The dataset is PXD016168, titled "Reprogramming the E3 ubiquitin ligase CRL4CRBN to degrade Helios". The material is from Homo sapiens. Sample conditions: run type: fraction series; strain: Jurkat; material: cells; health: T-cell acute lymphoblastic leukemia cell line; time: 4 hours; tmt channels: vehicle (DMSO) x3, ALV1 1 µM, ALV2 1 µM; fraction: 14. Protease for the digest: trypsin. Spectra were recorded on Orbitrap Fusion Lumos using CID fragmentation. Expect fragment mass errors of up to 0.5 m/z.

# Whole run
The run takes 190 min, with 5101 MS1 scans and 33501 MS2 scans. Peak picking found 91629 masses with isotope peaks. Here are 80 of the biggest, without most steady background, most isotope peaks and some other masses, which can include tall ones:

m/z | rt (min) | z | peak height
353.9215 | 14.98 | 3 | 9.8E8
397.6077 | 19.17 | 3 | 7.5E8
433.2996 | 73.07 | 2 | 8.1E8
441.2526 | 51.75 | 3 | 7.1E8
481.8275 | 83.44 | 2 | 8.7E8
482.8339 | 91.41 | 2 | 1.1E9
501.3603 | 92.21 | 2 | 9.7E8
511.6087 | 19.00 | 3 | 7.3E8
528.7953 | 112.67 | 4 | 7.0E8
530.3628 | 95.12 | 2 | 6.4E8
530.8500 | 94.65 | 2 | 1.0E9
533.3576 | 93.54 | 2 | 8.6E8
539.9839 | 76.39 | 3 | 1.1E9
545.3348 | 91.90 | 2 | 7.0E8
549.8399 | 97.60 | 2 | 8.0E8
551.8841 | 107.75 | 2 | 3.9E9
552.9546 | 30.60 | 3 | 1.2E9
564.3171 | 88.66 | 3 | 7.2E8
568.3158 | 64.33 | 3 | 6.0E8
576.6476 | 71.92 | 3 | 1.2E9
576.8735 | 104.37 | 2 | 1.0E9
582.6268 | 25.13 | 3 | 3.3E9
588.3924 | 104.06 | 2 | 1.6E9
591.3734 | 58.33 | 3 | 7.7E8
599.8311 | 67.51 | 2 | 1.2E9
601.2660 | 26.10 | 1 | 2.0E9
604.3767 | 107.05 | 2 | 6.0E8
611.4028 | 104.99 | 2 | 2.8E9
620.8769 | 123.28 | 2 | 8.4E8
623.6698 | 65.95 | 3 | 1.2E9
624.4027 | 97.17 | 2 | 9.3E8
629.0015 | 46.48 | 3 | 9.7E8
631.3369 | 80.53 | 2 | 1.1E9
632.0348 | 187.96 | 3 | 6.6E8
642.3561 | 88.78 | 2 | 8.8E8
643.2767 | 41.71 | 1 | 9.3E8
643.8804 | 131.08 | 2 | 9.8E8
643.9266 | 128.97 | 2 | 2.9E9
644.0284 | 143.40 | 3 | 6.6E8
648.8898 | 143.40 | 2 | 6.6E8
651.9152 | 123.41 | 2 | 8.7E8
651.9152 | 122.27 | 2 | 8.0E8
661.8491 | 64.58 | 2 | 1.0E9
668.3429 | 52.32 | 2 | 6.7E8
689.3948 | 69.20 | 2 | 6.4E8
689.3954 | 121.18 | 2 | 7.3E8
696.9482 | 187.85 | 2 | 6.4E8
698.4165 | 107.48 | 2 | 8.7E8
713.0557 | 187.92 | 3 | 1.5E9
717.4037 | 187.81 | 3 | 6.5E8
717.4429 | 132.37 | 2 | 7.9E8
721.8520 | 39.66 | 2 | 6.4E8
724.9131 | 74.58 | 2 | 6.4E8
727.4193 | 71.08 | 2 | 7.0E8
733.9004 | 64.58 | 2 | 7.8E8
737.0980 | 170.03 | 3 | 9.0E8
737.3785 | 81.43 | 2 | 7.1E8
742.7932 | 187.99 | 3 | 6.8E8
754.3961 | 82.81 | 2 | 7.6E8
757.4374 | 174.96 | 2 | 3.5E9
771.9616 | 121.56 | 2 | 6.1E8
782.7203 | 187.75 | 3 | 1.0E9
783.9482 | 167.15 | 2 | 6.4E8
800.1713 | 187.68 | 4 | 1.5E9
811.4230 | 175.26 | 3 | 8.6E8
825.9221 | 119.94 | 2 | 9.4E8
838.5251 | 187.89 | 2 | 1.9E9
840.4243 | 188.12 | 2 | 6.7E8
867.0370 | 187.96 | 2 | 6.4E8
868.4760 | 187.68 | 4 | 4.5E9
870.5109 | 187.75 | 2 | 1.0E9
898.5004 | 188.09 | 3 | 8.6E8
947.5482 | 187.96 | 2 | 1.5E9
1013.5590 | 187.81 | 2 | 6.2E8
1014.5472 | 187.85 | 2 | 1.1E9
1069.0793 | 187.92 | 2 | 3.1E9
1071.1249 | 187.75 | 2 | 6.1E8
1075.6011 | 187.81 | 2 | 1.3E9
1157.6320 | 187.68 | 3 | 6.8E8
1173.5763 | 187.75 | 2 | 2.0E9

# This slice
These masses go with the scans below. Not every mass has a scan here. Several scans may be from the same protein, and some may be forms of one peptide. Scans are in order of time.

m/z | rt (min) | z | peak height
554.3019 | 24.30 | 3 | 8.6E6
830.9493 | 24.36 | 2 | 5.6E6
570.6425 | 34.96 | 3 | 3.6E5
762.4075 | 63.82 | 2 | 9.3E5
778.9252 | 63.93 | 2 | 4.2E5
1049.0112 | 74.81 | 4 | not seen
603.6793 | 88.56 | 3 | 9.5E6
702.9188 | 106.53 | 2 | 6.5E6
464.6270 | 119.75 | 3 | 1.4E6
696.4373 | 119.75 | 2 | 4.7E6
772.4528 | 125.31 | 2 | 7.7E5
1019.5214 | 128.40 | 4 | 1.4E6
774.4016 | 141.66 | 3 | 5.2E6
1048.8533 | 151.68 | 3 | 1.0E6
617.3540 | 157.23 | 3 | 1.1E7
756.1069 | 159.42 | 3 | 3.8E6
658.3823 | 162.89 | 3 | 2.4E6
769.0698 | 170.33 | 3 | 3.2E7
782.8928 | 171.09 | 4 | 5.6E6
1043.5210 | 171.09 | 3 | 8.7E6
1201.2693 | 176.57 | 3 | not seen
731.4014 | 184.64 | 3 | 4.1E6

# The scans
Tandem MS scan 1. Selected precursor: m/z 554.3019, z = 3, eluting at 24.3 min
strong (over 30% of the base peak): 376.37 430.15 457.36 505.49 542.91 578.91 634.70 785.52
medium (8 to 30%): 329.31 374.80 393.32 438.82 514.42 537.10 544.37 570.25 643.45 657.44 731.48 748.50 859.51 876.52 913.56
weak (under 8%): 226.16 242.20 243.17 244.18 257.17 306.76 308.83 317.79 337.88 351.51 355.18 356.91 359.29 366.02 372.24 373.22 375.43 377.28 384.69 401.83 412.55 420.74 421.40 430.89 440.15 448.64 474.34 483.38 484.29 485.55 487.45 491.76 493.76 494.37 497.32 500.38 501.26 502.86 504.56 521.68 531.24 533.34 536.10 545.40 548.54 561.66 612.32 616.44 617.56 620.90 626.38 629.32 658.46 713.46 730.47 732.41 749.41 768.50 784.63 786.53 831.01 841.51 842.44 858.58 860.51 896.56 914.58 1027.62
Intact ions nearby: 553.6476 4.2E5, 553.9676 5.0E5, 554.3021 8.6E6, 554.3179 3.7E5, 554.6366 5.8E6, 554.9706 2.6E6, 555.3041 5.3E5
Proposed peptide: [TMT6plex]-EANLQQNEEK[TMT6plex], probability 99%
Assigned peaks: 329.31 (b4 2+) | 374.80 (y4 2+) | 376.37 (y1) | 377.28 (y1 isotope) | 393.32 (b5 2+) | 438.82 (y5 2+) | 457.36 (b6 2+) | 487.45 (y2-H2O) | 502.86 (y6 2+) | 505.49 (y2) | 514.42 (b7 2+) | 544.37 (b3) | 545.40 (b3 isotope) | 578.91 (b8 2+) | 657.44 (b4) | 658.46 (b4 isotope) | 730.47 (y4-H2O) | 731.48 (y4-NH3) | 732.41 (y4-NH3 isotope) | 748.50 (y4) | 749.41 (y4 isotope) | 785.52 (b5) | 786.53 (b5 isotope) | 859.51 (y5-NH3) | 860.51 (y5-NH3 isotope) | 876.52 (y5) | 913.56 (b6) | 914.58 (b6 isotope) | 1027.62 (b7)

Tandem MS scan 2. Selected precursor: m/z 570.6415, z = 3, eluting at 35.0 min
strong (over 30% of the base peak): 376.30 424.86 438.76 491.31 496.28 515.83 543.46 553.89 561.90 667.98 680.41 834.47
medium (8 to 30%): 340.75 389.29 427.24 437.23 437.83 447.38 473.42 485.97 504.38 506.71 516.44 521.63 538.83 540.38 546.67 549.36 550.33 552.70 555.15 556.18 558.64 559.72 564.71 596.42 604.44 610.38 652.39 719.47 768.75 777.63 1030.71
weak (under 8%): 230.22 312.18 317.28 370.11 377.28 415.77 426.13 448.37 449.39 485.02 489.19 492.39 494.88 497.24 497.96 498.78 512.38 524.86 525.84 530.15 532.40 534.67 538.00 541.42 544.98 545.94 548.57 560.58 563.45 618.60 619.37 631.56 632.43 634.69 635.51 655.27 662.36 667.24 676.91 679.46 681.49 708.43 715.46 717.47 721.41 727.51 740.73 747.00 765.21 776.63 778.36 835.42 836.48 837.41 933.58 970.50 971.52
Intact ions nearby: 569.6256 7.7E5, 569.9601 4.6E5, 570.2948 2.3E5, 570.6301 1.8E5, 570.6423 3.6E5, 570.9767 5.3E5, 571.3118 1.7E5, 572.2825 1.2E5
Proposed peptide: [TMT6plex]-SPEHPVDDIDK[TMT6plex], probability 99%
Assigned peaks: 317.28 (b1) | 340.75 (b4 2+) | 376.30 (y1) | 377.28 (y1 isotope) | 389.29 (b5 2+) | 438.76 (b6 2+) | 473.42 (y2-H2O) | 491.31 (y2) | 492.39 (y2 isotope) | 496.28 (b7 2+) | 515.83 (y7 2+) | 543.46 (b3) | 553.89 (b8 2+) | 564.71 (p-H2O 3+) | 604.44 (y3) | 610.38 (b9 2+) | 652.39 (a4) | 662.36 (b4-H2O) | 667.98 (b10 2+) | 680.41 (b4) | 681.49 (b4 isotope) | 719.47 (y4) | 834.47 (y5) | 835.42 (y5 isotope) | 933.58 (y6) | 1030.71 (y7)

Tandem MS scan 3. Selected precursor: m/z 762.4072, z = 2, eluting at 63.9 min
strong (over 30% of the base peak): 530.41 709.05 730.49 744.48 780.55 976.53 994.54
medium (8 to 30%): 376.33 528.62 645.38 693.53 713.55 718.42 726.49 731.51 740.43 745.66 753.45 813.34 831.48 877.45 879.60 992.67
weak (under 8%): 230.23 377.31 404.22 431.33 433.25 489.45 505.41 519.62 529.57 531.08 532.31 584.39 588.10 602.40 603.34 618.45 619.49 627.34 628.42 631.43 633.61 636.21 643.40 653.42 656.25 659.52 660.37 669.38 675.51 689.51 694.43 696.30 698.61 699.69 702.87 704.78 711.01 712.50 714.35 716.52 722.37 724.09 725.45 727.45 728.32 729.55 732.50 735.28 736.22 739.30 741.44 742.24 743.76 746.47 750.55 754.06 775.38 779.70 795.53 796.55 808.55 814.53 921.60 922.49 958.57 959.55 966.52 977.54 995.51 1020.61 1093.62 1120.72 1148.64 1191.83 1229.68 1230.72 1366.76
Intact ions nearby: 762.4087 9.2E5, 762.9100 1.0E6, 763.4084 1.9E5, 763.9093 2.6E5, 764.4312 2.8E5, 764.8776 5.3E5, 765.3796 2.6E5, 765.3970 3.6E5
Proposed peptide: TC[Carbamidomethyl]AAQLVSYPGK[TMT6plex], probability 99%
Assigned peaks: 376.33 (y1) | 377.31 (y1 isotope) | 404.22 (b4) | 433.25 (y2) | 530.41 (y3) | 532.31 (b5) | 627.34 (b6-H2O) | 645.38 (b6) | 693.53 (y4) | 694.43 (y4 isotope) | 716.52 (a7) | 726.49 (b7-H2O) | 744.48 (b7) | 745.66 (b7 isotope) | 753.45 (p-H2O 2+) | 780.55 (y5) | 813.34 (b8-H2O) | 831.48 (b8) | 879.60 (y6) | 976.53 (b9-H2O) | 992.67 (y7) | 994.54 (b9) | 995.51 (b9 isotope) | 1120.72 (y8) | 1148.64 (b11)

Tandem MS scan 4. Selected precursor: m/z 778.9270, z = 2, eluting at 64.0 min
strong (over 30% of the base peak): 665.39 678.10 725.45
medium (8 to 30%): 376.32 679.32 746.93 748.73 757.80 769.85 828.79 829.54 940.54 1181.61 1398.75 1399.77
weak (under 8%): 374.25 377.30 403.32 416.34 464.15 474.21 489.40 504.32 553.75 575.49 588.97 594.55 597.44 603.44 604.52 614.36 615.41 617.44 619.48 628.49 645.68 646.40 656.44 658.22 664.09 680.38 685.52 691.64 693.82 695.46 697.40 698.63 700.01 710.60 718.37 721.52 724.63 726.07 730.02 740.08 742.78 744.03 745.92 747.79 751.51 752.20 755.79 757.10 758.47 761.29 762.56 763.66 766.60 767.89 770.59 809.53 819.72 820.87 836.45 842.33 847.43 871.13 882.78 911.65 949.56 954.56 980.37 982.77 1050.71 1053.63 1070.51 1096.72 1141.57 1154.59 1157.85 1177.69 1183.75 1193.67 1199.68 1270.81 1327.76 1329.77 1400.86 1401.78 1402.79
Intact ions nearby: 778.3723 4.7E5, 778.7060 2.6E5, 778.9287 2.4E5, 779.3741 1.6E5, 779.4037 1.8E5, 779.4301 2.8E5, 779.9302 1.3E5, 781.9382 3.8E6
Proposed peptide: [TMT6plex]-GSSGGAYMLQK[TMT6plex], probability 90%
Assigned peaks: 376.32 (y1) | 377.30 (y1 isotope) | 504.32 (y2) | 575.49 (b5) | 617.44 (y3) | 628.49 (b6-H2O) | 646.40 (b6) | 748.73 (y4) | 769.85 (p-H2O 2+) | 809.53 (b7) | 911.65 (y5) | 940.54 (b8) | 1053.63 (b9) | 1096.72 (y8) | 1181.61 (b10) | 1183.75 (y9)

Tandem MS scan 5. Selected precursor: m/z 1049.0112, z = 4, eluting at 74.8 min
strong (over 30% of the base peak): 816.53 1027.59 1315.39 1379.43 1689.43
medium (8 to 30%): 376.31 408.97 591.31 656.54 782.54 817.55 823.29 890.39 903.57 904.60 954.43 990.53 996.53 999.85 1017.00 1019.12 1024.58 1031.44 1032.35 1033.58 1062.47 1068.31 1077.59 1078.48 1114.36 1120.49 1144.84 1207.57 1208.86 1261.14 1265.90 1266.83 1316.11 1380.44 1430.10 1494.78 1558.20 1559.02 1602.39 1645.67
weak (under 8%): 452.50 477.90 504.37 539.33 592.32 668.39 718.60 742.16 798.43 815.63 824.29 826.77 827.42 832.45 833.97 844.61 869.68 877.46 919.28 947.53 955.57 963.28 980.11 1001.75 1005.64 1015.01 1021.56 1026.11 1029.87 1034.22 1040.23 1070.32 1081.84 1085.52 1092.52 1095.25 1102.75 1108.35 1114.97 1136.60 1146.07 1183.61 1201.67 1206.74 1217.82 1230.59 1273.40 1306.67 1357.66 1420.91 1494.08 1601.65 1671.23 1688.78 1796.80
Proposed peptide: [TMT6plex]-AQNLPDSSPTQNYISMHSSQNVQTQESSSPQSQK[TMT6plex] as its M+1 isotope, probability 40%; or [TMT6plex]-AQNLPDSSPTQN[Deamidated]YISMHSSQNVQTQESSSPQSQK[TMT6plex], probability 35%; or [TMT6plex]-AQNLPDSSPTQ[Deamidated]NYISMHSSQNVQTQESSSPQSQK[TMT6plex], probability 10%; or [TMT6plex]-AQNLPDSSPTQNYISMHSSQN[Deamidated]VQTQESSSPQSQK[TMT6plex], probability 5%
Assigned peaks for the leading candidate: 376.31 (y1) | 408.97 (y5 2+) | 504.37 (y2) | 539.33 (y8 2+) | 591.31 (y3) | 592.32 (y3 isotope) | 656.54 (b4) | 718.60 (y11 2+) | 782.54 (y12 2+) | 798.43 (y5-H2O) | 816.53 (y5) | 817.55 (y5 isotope) | 903.57 (y6) | 904.60 (y6 isotope) | 990.53 (y7) | 996.53 (y16 2+) | 1024.58 (b8-H2O) | 1040.23 (y17 2+) | 1077.59 (y8) | 1078.48 (y8 isotope) | 1144.84 (b19 2+) | 1206.74 (y9) | 1208.86 (b20 2+ or y20-H2O 2+) | 1217.82 (y20 2+) | 1265.90 (b21 2+) | 1315.39 (b22 2+) | 1379.43 (b23 2+) | 1430.10 (b24 2+) | 1558.20 (b26 2+) | 1645.67 (b28 2+ or b13) | 1688.78 (b29 2+)

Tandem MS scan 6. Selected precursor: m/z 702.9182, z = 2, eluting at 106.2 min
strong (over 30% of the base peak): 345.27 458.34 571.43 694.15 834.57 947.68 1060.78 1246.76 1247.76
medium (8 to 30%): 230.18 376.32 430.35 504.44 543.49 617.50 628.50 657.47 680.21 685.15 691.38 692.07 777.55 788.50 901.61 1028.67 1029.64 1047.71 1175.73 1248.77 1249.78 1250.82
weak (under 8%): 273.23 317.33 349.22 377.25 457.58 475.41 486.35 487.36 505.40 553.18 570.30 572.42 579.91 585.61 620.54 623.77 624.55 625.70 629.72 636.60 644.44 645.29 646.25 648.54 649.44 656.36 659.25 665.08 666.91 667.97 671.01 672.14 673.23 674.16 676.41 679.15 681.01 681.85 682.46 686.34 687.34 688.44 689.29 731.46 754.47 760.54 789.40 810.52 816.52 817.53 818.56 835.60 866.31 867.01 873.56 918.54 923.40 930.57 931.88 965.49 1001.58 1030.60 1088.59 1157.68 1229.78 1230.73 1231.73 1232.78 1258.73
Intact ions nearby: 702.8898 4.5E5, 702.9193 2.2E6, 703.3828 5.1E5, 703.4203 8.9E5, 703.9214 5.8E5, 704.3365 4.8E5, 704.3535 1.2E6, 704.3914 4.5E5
Proposed peptide: [TMT6plex]-DLIGC[Carbamidomethyl]LQK[TMT6plex], probability 99%
Assigned peaks: 317.33 (a1) | 345.27 (b1) | 376.32 (y1) | 377.25 (y1 isotope) | 430.35 (a2) | 458.34 (b2) | 487.36 (y2-NH3) | 504.44 (y2) | 505.40 (y2 isotope) | 543.49 (a3) | 571.43 (b3) | 572.42 (b3 isotope) | 617.50 (y3) | 628.50 (b4) | 694.15 (p-H2O 2+) | 777.55 (y4) | 788.50 (b5) | 789.40 (b5 isotope) | 816.52 (y5-H2O) | 817.53 (y5-NH3) | 818.56 (y5-NH3 isotope) | 834.57 (y5) | 835.60 (y5 isotope) | 873.56 (a6) | 901.61 (b6) | 930.57 (y6-NH3) | 947.68 (y6) | 1029.64 (b7) | 1030.60 (b7 isotope) | 1060.78 (y7)

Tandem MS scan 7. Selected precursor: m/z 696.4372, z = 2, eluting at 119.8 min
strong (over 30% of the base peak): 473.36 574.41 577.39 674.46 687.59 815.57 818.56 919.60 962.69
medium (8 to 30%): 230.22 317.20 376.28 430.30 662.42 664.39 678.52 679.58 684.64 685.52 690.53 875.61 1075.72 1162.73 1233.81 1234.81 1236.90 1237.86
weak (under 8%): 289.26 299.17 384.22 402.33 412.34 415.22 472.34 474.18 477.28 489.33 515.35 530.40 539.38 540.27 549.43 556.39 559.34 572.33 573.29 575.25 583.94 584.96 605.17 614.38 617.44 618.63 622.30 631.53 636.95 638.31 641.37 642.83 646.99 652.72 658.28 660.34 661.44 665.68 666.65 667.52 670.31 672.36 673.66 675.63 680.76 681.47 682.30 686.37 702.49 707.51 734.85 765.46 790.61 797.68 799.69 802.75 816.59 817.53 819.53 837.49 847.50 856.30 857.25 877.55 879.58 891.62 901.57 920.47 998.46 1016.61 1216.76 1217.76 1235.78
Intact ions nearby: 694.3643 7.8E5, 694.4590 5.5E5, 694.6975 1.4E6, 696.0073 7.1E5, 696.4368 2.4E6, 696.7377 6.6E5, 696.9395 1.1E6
Proposed peptide: [TMT6plex]-SLFLQTPK[TMT6plex], probability 99%
Assigned peaks: 289.26 (a1) | 317.20 (b1) | 376.28 (y1) | 402.33 (a2) | 412.34 (b2-H2O) | 430.30 (b2) | 473.36 (y2) | 474.18 (y2 isotope) | 549.43 (a3) | 556.39 (y3-H2O) | 559.34 (b3-H2O) | 574.41 (y3) | 575.25 (y3 isotope) | 577.39 (b3) | 687.59 (p-H2O 2+) | 690.53 (b4) | 702.49 (y4) | 815.57 (y5) | 816.59 (y5 isotope) | 818.56 (b5) | 819.53 (b5 isotope) | 891.62 (a6) | 901.57 (b6-H2O) | 919.60 (b6) | 920.47 (b6 isotope) | 962.69 (y6) | 1016.61 (b7) | 1075.72 (y7)

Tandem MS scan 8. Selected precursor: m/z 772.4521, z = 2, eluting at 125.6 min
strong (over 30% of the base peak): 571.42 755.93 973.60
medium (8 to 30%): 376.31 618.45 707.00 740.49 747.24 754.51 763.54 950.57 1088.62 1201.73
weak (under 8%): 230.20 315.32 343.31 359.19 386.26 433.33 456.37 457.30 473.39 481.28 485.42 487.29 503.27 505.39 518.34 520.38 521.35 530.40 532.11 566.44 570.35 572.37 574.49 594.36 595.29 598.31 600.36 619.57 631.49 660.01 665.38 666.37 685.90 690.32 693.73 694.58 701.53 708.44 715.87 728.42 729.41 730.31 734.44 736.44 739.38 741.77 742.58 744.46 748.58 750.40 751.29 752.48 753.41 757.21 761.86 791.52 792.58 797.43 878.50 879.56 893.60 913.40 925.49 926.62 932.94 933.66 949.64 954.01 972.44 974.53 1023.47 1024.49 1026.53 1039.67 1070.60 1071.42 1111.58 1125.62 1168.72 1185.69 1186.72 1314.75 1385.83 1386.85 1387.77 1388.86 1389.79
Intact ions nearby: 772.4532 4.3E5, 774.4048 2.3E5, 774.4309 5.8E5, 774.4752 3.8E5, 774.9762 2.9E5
Proposed peptide: [TMT6plex]-ILN[Deamidated]PEEIEK[TMT6plex], probability 99%
Assigned peaks: 315.32 (a1) | 343.31 (b1) | 376.31 (y1) | 456.37 (b2) | 457.30 (b2 isotope) | 505.39 (y2) | 571.42 (b3) | 572.37 (b3 isotope) | 618.45 (y3) | 619.57 (y3 isotope) | 763.54 (p-H2O 2+) | 797.43 (b5) | 926.62 (b6) | 973.60 (y6) | 974.53 (y6 isotope) | 1039.67 (b7) | 1088.62 (y7) | 1168.72 (b8) | 1201.73 (y8)

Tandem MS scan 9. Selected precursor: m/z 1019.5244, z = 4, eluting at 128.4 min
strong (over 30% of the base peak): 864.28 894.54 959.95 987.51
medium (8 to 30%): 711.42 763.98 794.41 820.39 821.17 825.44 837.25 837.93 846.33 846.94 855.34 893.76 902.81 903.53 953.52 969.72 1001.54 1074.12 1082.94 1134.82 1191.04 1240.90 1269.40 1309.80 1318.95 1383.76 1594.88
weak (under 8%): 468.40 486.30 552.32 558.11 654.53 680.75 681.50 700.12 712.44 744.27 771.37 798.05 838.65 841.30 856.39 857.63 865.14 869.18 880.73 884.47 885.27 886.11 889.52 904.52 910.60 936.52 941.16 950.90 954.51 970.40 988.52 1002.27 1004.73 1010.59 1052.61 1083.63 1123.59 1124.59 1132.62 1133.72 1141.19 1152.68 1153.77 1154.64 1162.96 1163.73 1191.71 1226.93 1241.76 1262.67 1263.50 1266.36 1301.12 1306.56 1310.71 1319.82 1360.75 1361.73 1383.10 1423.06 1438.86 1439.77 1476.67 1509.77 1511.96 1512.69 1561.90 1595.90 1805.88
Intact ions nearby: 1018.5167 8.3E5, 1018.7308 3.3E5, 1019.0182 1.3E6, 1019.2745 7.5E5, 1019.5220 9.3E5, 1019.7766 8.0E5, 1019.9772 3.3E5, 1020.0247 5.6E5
Proposed peptide: [TMT6plex]-GPVQEDK[TMT6plex]GEQLSPGGLLC[Carbamidomethyl]GVGVEGEAVQNGPASHSR as its M+1 isotope, probability 98%
Assigned peaks: 486.30 (y4) | 654.53 (y6) | 711.42 (y7) | 712.44 (y7 isotope) | 763.98 (b10 2+) | 820.39 (b11 2+) | 825.44 (y8) | 855.34 (b6) | 856.39 (b6 isotope) | 864.28 (b12 2+) | 953.52 (y9) | 954.51 (y9 isotope) | 969.72 (b15 2+) | 1052.61 (y10) | 1074.12 (y30 3+) | 1082.94 (b17 2+) | 1123.59 (y11) | 1124.59 (y11 isotope) | 1191.04 (b19 2+) | 1240.90 (b20 2+) | 1269.40 (b21 2+) | 1309.80 (y13 or b22-H2O 2+) | 1318.95 (b22 2+) | 1438.86 (y14) | 1439.77 (y14 isotope) | 1511.96 (b26 2+) | 1594.88 (y16) | 1595.90 (y16 isotope)

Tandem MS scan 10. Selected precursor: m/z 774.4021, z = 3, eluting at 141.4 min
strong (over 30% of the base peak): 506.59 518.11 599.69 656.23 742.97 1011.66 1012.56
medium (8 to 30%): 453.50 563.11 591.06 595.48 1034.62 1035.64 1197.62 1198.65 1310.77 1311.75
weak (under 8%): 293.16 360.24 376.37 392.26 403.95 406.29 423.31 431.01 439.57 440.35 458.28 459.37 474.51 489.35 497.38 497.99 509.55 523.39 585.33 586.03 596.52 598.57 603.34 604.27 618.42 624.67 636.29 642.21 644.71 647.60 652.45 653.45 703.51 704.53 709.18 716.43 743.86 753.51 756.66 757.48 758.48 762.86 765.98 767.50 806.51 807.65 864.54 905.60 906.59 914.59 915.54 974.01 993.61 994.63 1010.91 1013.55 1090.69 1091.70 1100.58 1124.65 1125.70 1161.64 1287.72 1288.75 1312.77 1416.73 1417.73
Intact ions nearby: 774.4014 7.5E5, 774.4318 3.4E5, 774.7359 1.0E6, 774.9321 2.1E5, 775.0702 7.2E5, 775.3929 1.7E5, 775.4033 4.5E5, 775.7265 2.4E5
Proposed peptide: [TMT6plex]-GPPNPNVEYIPFDEM[Oxidation]K[TMT6plex], probability 99%
Assigned peaks: 376.37 (y1) | 453.50 (b7 2+ or a3) | 506.59 (y6 2+) | 518.11 (b8 2+) | 523.39 (y2) | 563.11 (y7 2+) | 595.48 (b4) | 596.52 (b4 isotope) | 599.69 (b9 2+) | 652.45 (y3) | 653.45 (y3 isotope) | 656.23 (b10 2+) | 704.53 (b11 2+) | 709.18 (y9 2+) | 758.48 (y10 2+) | 806.51 (b6) | 905.60 (b7) | 906.59 (b7 isotope) | 914.59 (y5) | 993.61 (y6-H2O) | 1011.66 (y6) | 1012.56 (y6 isotope) | 1034.62 (b8) | 1124.65 (y7) | 1125.70 (y7 isotope) | 1197.62 (b9) | 1287.72 (y8) | 1310.77 (b10) | 1416.73 (y9)

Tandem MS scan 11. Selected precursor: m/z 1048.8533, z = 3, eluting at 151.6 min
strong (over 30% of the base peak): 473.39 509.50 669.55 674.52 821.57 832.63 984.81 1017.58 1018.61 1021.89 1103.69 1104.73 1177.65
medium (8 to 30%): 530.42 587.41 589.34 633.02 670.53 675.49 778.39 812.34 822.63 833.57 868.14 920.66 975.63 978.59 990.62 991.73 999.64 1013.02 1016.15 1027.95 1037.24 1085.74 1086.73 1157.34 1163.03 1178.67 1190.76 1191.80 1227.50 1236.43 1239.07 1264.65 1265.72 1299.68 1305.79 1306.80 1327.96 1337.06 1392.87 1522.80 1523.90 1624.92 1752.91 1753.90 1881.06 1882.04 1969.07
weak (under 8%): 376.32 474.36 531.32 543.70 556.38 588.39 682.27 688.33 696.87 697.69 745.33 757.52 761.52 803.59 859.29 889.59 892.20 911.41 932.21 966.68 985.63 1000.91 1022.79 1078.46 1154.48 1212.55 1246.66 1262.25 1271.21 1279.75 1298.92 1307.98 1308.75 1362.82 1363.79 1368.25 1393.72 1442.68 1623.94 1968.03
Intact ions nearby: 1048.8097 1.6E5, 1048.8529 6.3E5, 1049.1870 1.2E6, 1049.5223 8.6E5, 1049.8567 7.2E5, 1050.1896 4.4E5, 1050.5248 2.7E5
Proposed peptide: [TMT6plex]-VNLIYGTISDGC[Carbamidomethyl]TEQSC[Carbamidomethyl]PVM[Oxidation]SGGPK[TMT6plex], probability 99%
Assigned peaks: 376.32 (y1) | 473.39 (y2) | 474.36 (y2 isotope) | 509.50 (y8 2+) | 530.42 (y3) | 531.32 (y3 isotope) | 556.38 (b3) | 587.41 (y4) | 588.39 (y4 isotope) | 589.34 (y9 2+) | 633.02 (y10 2+) | 669.55 (b4) | 670.53 (b4 isotope) | 674.52 (y5) | 675.49 (y5 isotope) | 696.87 (y11 2+) | 761.52 (y12 2+) | 812.34 (b13 2+ or y13 2+) | 821.57 (y6) | 822.63 (y6 isotope) | 832.63 (b5) | 833.57 (b5 isotope) | 868.14 (b14-H2O 2+) | 889.59 (b6) | 892.20 (y14 2+) | 920.66 (y7 or y15 2+) | 932.21 (b15-H2O 2+) | 975.63 (b16-H2O 2+) | 984.81 (b16 2+) | 990.62 (b7) | 991.73 (b7 isotope) | 999.64 (y8-H2O) | 1017.58 (y8) | 1018.61 (y8 isotope) | 1021.89 (y17 2+) | 1085.74 (b8-H2O) | 1103.69 (b8) | 1104.73 (b8 isotope) | 1157.34 (y20 2+) | 1163.03 (b19 2+) | 1177.65 (y9) | 1178.67 (y9 isotope) | 1190.76 (b9) | 1191.80 (b9 isotope) | 1236.43 (b20 2+) | 1246.66 (y10-H2O) | 1264.65 (y10) | 1265.72 (y10 isotope) | 1279.75 (b21 2+) | 1305.79 (b10) | 1306.80 (b10 isotope) | 1337.06 (b23 2+) | 1362.82 (b11) | 1363.79 (b11 isotope) | 1392.87 (y11) | 1393.72 (y11 isotope) | 1522.80 (b12) | 1523.90 (b12 isotope) | 1623.94 (b13) | 1752.91 (b14) | 1753.90 (b14 isotope) | 1881.06 (b15) | 1882.04 (b15 isotope) | 1968.03 (b16)

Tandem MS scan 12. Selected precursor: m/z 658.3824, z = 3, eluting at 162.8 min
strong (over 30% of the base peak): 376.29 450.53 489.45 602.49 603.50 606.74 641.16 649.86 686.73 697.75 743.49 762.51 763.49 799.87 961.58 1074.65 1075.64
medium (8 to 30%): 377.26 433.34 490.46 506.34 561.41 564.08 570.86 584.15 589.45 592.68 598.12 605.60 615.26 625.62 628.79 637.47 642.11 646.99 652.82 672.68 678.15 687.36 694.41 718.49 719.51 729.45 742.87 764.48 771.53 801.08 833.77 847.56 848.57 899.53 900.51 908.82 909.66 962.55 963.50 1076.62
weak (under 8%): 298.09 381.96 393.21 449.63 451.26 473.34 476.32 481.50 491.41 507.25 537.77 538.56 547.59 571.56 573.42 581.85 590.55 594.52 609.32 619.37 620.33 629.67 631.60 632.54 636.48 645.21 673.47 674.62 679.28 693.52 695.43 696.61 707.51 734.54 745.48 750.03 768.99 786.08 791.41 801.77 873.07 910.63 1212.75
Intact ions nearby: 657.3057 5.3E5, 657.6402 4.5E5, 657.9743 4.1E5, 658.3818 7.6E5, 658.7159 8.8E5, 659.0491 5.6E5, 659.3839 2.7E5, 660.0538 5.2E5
Proposed peptide: [TMT6plex]-FVIEENLHC[Carbamidomethyl]IIK[TMT6plex], probability 99%
Assigned peaks: 376.29 (y1) | 450.53 (y5 2+) | 476.32 (b2) | 481.50 (b6 2+) | 489.45 (y2) | 490.46 (y2 isotope) | 561.41 (a3) | 564.08 (y7 2+) | 589.45 (b3) | 590.55 (b3 isotope) | 602.49 (y3) | 603.50 (y3 isotope) | 606.74 (b8 2+) | 628.79 (y8 2+) | 686.73 (b9 2+) | 718.49 (b4) | 742.87 (b10 2+) | 745.48 (y4-NH3) | 762.51 (y4) | 799.87 (b11 2+) | 847.56 (b5) | 848.57 (b5 isotope) | 899.53 (y5) | 961.58 (b6) | 962.55 (b6 isotope) | 1074.65 (b7)

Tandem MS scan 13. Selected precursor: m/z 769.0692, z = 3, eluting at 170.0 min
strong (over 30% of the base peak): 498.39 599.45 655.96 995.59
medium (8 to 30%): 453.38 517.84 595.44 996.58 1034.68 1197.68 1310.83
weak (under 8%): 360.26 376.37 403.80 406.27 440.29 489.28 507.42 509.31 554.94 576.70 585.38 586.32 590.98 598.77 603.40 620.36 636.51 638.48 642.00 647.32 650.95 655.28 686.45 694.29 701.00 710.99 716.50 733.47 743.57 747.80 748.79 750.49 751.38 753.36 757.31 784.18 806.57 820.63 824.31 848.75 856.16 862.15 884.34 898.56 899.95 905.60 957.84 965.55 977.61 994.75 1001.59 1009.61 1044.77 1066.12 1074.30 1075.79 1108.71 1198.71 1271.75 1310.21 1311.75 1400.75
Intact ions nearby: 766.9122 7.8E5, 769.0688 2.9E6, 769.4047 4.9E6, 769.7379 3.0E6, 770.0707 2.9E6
Relative to scan 10, the neutral mass is about 16.00 Da lighter. The peaks in common include that scan's b7, b8, b8 2+, b9, b9 2+, b10, b10 2+ and y1. Shifted by that mass, divided by the ion's charge: scan 10's y2 to 507.42, y5 to 898.56, y6 to 995.59, y6 2+ to 498.39, y7 to 1108.71.
Proposed peptide: [TMT6plex]-GPPNPNVEYIPFDEMK[TMT6plex], probability 99%
Assigned peaks: 376.37 (y1) | 453.38 (a3) | 498.39 (y6 2+) | 507.42 (y2) | 517.84 (b8 2+) | 554.94 (y7 2+) | 595.44 (b4) | 599.45 (b9 2+) | 655.96 (b10 2+) | 701.00 (y9 2+) | 751.38 (y4) | 806.57 (b6) | 856.16 (y12 2+) | 898.56 (y5) | 899.95 (b14 2+) | 905.60 (b7) | 965.55 (b15 2+) | 977.61 (y6-H2O) | 995.59 (y6) | 996.58 (y6 isotope) | 1034.68 (b8) | 1108.71 (y7) | 1197.68 (b9) | 1198.71 (b9 isotope) | 1271.75 (y8) | 1310.83 (b10) | 1311.75 (b10 isotope) | 1400.75 (y9)

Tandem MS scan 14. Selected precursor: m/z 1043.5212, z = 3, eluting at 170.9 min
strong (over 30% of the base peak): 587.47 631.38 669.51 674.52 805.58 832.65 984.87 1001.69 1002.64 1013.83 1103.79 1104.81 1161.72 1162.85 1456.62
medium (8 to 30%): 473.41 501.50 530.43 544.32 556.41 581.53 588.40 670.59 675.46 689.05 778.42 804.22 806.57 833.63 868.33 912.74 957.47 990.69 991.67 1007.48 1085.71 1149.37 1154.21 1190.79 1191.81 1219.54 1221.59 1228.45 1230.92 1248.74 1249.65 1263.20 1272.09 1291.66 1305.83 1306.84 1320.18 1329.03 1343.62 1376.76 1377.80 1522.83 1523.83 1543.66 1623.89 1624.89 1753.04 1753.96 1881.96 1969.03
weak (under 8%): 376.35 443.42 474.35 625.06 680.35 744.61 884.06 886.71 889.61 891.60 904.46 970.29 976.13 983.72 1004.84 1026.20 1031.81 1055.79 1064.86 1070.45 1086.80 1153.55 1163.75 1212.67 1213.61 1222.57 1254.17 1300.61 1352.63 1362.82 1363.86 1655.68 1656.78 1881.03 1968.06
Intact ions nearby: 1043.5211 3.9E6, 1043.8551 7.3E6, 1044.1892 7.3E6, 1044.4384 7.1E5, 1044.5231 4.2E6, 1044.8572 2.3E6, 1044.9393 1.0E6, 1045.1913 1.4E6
Against scan 11, the neutral mass is about 16.00 Da lighter. Shared peaks include scan 11's b16, b16 2+, b19 2+, y1, y2, y3, y4 and y5. Moved by the same mass, divided by the ion's charge: scan 11's b20 2+ to 1228.45, b21 2+ to 1272.09, b23 2+ to 1329.03, y6 to 805.58, y8 to 1001.69.
Proposed peptide: [TMT6plex]-VNLIYGTISDGC[Carbamidomethyl]TEQSC[Carbamidomethyl]PVMSGGPK[TMT6plex], probability 99%
Assigned peaks: 376.35 (y1) | 443.42 (b2) | 473.41 (y2) | 474.35 (y2 isotope) | 501.50 (y8 2+) | 530.43 (y3) | 556.41 (b3) | 581.53 (y9 2+) | 587.47 (y4) | 588.40 (y4 isotope) | 625.06 (y10 2+) | 669.51 (b4) | 670.59 (b4 isotope) | 674.52 (y5) | 675.46 (y5 isotope) | 689.05 (y11 2+) | 744.61 (y12-H2O 2+) | 804.22 (y13 2+) | 805.58 (y6) | 806.57 (y6 isotope) | 832.65 (b5) | 833.63 (b5 isotope) | 884.06 (y14 2+) | 886.71 (y7-H2O) | 889.61 (b6) | 912.74 (y15 2+) | 970.29 (y16 2+) | 983.72 (y8-H2O) | 984.87 (b16 2+) | 990.69 (b7) | 991.67 (b7 isotope) | 1001.69 (y8) | 1002.64 (y8 isotope) | 1013.83 (y17 2+) | 1055.79 (b17-H2O 2+) | 1064.86 (b17 2+) | 1085.71 (b8-H2O) | 1103.79 (b8) | 1104.81 (b8 isotope) | 1149.37 (y20 2+) | 1161.72 (y9) | 1162.85 (b19 2+) | 1190.79 (b9) | 1191.81 (b9 isotope) | 1228.45 (b20 2+) | 1230.92 (y21 2+) | 1248.74 (y10) | 1249.65 (y10 isotope) | 1272.09 (b21 2+) | 1305.83 (b10) | 1306.84 (b10 isotope) | 1329.03 (b23 2+) | 1343.62 (y23 2+) | 1362.82 (b11) | 1363.86 (b11 isotope) | 1376.76 (y11) | 1377.80 (y11 isotope) | 1522.83 (b12) | 1523.83 (b12 isotope) | 1623.89 (b13) | 1624.89 (b13 isotope) | 1753.04 (b14) | 1753.96 (b14 isotope) | 1881.03 (b15) | 1968.06 (b16)

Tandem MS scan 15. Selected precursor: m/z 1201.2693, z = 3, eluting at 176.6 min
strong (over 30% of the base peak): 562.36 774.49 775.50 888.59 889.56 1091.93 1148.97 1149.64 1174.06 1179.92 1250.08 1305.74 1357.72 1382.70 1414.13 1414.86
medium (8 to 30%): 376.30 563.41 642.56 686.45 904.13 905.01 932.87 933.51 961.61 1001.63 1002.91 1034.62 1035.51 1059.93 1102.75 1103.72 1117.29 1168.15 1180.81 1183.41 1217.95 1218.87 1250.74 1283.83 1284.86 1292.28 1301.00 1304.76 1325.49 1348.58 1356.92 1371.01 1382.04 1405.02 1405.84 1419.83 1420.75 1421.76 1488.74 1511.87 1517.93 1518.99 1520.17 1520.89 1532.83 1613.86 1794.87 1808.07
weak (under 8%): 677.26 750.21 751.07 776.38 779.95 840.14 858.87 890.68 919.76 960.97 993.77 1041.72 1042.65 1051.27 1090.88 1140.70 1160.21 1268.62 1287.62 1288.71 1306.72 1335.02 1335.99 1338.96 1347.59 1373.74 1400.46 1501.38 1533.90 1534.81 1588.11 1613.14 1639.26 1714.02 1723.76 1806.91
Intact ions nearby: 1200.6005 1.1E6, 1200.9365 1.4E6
Proposed peptide: [TMT6plex]-VK[TMT6plex]PEELESFC[Carbamidomethyl]EGGM[Oxidation]LDSDTLN[Deamidated]PDWK[TMT6plex] as its M+1 isotope, probability 65%; or [TMT6plex]-VK[TMT6plex]PEELESFC[Carbamidomethyl]EGGM[Oxidation]LDSDTLNPDWK[TMT6plex] as its M+2 isotope, probability 25%
Assigned peaks for the leading candidate: 376.30 (y1) | 562.36 (y2) | 563.41 (y2 isotope) | 642.56 (b7 2+) | 774.49 (y4) | 775.50 (y4 isotope) | 889.56 (y5) | 890.68 (y5 isotope) | 904.13 (b11 2+) | 932.87 (b12 2+) | 960.97 (b13 2+) | 1034.62 (b14 2+) | 1041.72 (b5) | 1042.65 (y16 2+) | 1091.93 (y24 3+) | 1103.72 (y7) | 1148.97 (b16 2+) | 1250.08 (b18 2+) | 1283.83 (b7) | 1284.86 (b7 isotope) | 1287.62 (y9-H2O) | 1305.74 (y9) | 1306.72 (y9 isotope) | 1356.92 (b20 2+) | 1371.01 (b8) | 1414.13 (b21 2+) | 1420.75 (y10) | 1421.76 (y10 isotope) | 1517.93 (b9) | 1520.17 (b23 2+) | 1794.87 (y14) | 1806.91 (b11)

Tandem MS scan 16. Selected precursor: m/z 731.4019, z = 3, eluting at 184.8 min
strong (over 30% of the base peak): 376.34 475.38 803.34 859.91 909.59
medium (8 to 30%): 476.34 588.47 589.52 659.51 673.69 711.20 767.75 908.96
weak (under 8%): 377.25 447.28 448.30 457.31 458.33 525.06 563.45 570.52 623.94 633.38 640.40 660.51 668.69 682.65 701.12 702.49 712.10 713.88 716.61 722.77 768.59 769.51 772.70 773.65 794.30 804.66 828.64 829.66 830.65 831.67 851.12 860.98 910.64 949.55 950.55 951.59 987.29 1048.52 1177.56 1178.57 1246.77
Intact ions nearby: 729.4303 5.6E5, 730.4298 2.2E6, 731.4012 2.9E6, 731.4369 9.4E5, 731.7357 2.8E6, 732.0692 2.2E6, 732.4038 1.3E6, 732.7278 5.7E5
Proposed peptide: [TMT6plex]-GEDEAAM[Oxidation]VESVGLALVK[TMT6plex], probability 99%
Assigned peaks: 376.34 (y1) | 377.25 (y1 isotope) | 457.31 (y2-H2O) | 475.38 (y2) | 476.34 (y2 isotope) | 588.47 (y3) | 623.94 (b10-H2O 2+) | 659.51 (y4) | 673.69 (b11-H2O 2+) | 682.65 (b11 2+) | 711.20 (b12 2+) | 767.75 (b13 2+) | 803.34 (b14 2+) | 829.66 (y6) | 859.91 (b15 2+) | 908.96 (b16 2+) | 949.55 (b7) | 1048.52 (b8) | 1177.56 (b9)

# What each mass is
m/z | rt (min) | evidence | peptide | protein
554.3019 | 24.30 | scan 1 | [TMT6plex]-EANLQQNEEK[TMT6plex] | PPP4R2
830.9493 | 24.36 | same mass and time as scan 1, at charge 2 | [TMT6plex]-EANLQQNEEK[TMT6plex] | PPP4R2
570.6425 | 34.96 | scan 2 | [TMT6plex]-SPEHPVDDIDK[TMT6plex] | BLTP2
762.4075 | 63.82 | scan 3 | TC[Carbamidomethyl]AAQLVSYPGK[TMT6plex] | NCBP1
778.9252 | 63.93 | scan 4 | [TMT6plex]-GSSGGAYMLQK[TMT6plex] | BLTP2
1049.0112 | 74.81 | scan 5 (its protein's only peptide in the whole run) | [TMT6plex]-AQNLPDSSPTQNYISMHSSQNVQTQESSSPQSQK[TMT6plex] as its M+1 isotope (uncertain) | QSER1 (rests on one peptide)
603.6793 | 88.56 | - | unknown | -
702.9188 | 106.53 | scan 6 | [TMT6plex]-DLIGC[Carbamidomethyl]LQK[TMT6plex] | NOC2L
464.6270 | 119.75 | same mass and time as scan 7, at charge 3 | [TMT6plex]-SLFLQTPK[TMT6plex] | LDHB
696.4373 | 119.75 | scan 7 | [TMT6plex]-SLFLQTPK[TMT6plex] | LDHB
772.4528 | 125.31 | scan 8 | [TMT6plex]-ILN[Deamidated]PEEIEK[TMT6plex] | PSMA7
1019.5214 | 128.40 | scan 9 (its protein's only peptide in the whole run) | [TMT6plex]-GPVQEDK[TMT6plex]GEQLSPGGLLC[Carbamidomethyl]GVGVEGEAVQNGPASHSR as its M+1 isotope | RFTN1 (rests on one peptide)
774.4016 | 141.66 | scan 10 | [TMT6plex]-GPPNPNVEYIPFDEM[Oxidation]K[TMT6plex] | PPP4R2
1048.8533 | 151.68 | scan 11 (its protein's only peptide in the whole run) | [TMT6plex]-VNLIYGTISDGC[Carbamidomethyl]TEQSC[Carbamidomethyl]PVM[Oxidation]SGGPK[TMT6plex] | MOB3A (rests on one peptide)
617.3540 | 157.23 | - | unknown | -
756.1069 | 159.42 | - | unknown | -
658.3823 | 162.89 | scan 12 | [TMT6plex]-FVIEENLHC[Carbamidomethyl]IIK[TMT6plex] | NCBP1
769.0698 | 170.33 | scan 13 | [TMT6plex]-GPPNPNVEYIPFDEMK[TMT6plex] | PPP4R2
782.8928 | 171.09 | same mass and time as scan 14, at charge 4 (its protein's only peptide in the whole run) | [TMT6plex]-VNLIYGTISDGC[Carbamidomethyl]TEQSC[Carbamidomethyl]PVMSGGPK[TMT6plex] | MOB3A (rests on one peptide)
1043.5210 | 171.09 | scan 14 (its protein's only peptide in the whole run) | [TMT6plex]-VNLIYGTISDGC[Carbamidomethyl]TEQSC[Carbamidomethyl]PVMSGGPK[TMT6plex] | MOB3A (rests on one peptide)
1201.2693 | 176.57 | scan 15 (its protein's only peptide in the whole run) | [TMT6plex]-VK[TMT6plex]PEELESFC[Carbamidomethyl]EGGM[Oxidation]LDSDTLN[Deamidated]PDWK[TMT6plex] as its M+1 isotope (uncertain) | SCAF4 (rests on one peptide)
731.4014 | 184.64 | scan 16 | [TMT6plex]-GEDEAAM[Oxidation]VESVGLALVK[TMT6plex] | GNE

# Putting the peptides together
- Scans 1, 10 and 13: 2 peptides of Serine/threonine-protein phosphatase 4 regulatory subunit 2 (PPP4R2, Q9NY27). These scans cover residues 69-84 and 201-210 of its 417 residues.
- Scans 2 and 4: 2 peptides of Bridge-like lipid transfer protein family member 2 (BLTP2, Q14667). These scans cover residues 1528-1538 and 2094-2104 of its 2235 residues.
- Scans 3 and 12: 2 peptides of Nuclear cap-binding protein subunit 1 (NCBP1, Q09161). These scans cover residues 312-323 and 331-342 of its 790 residues.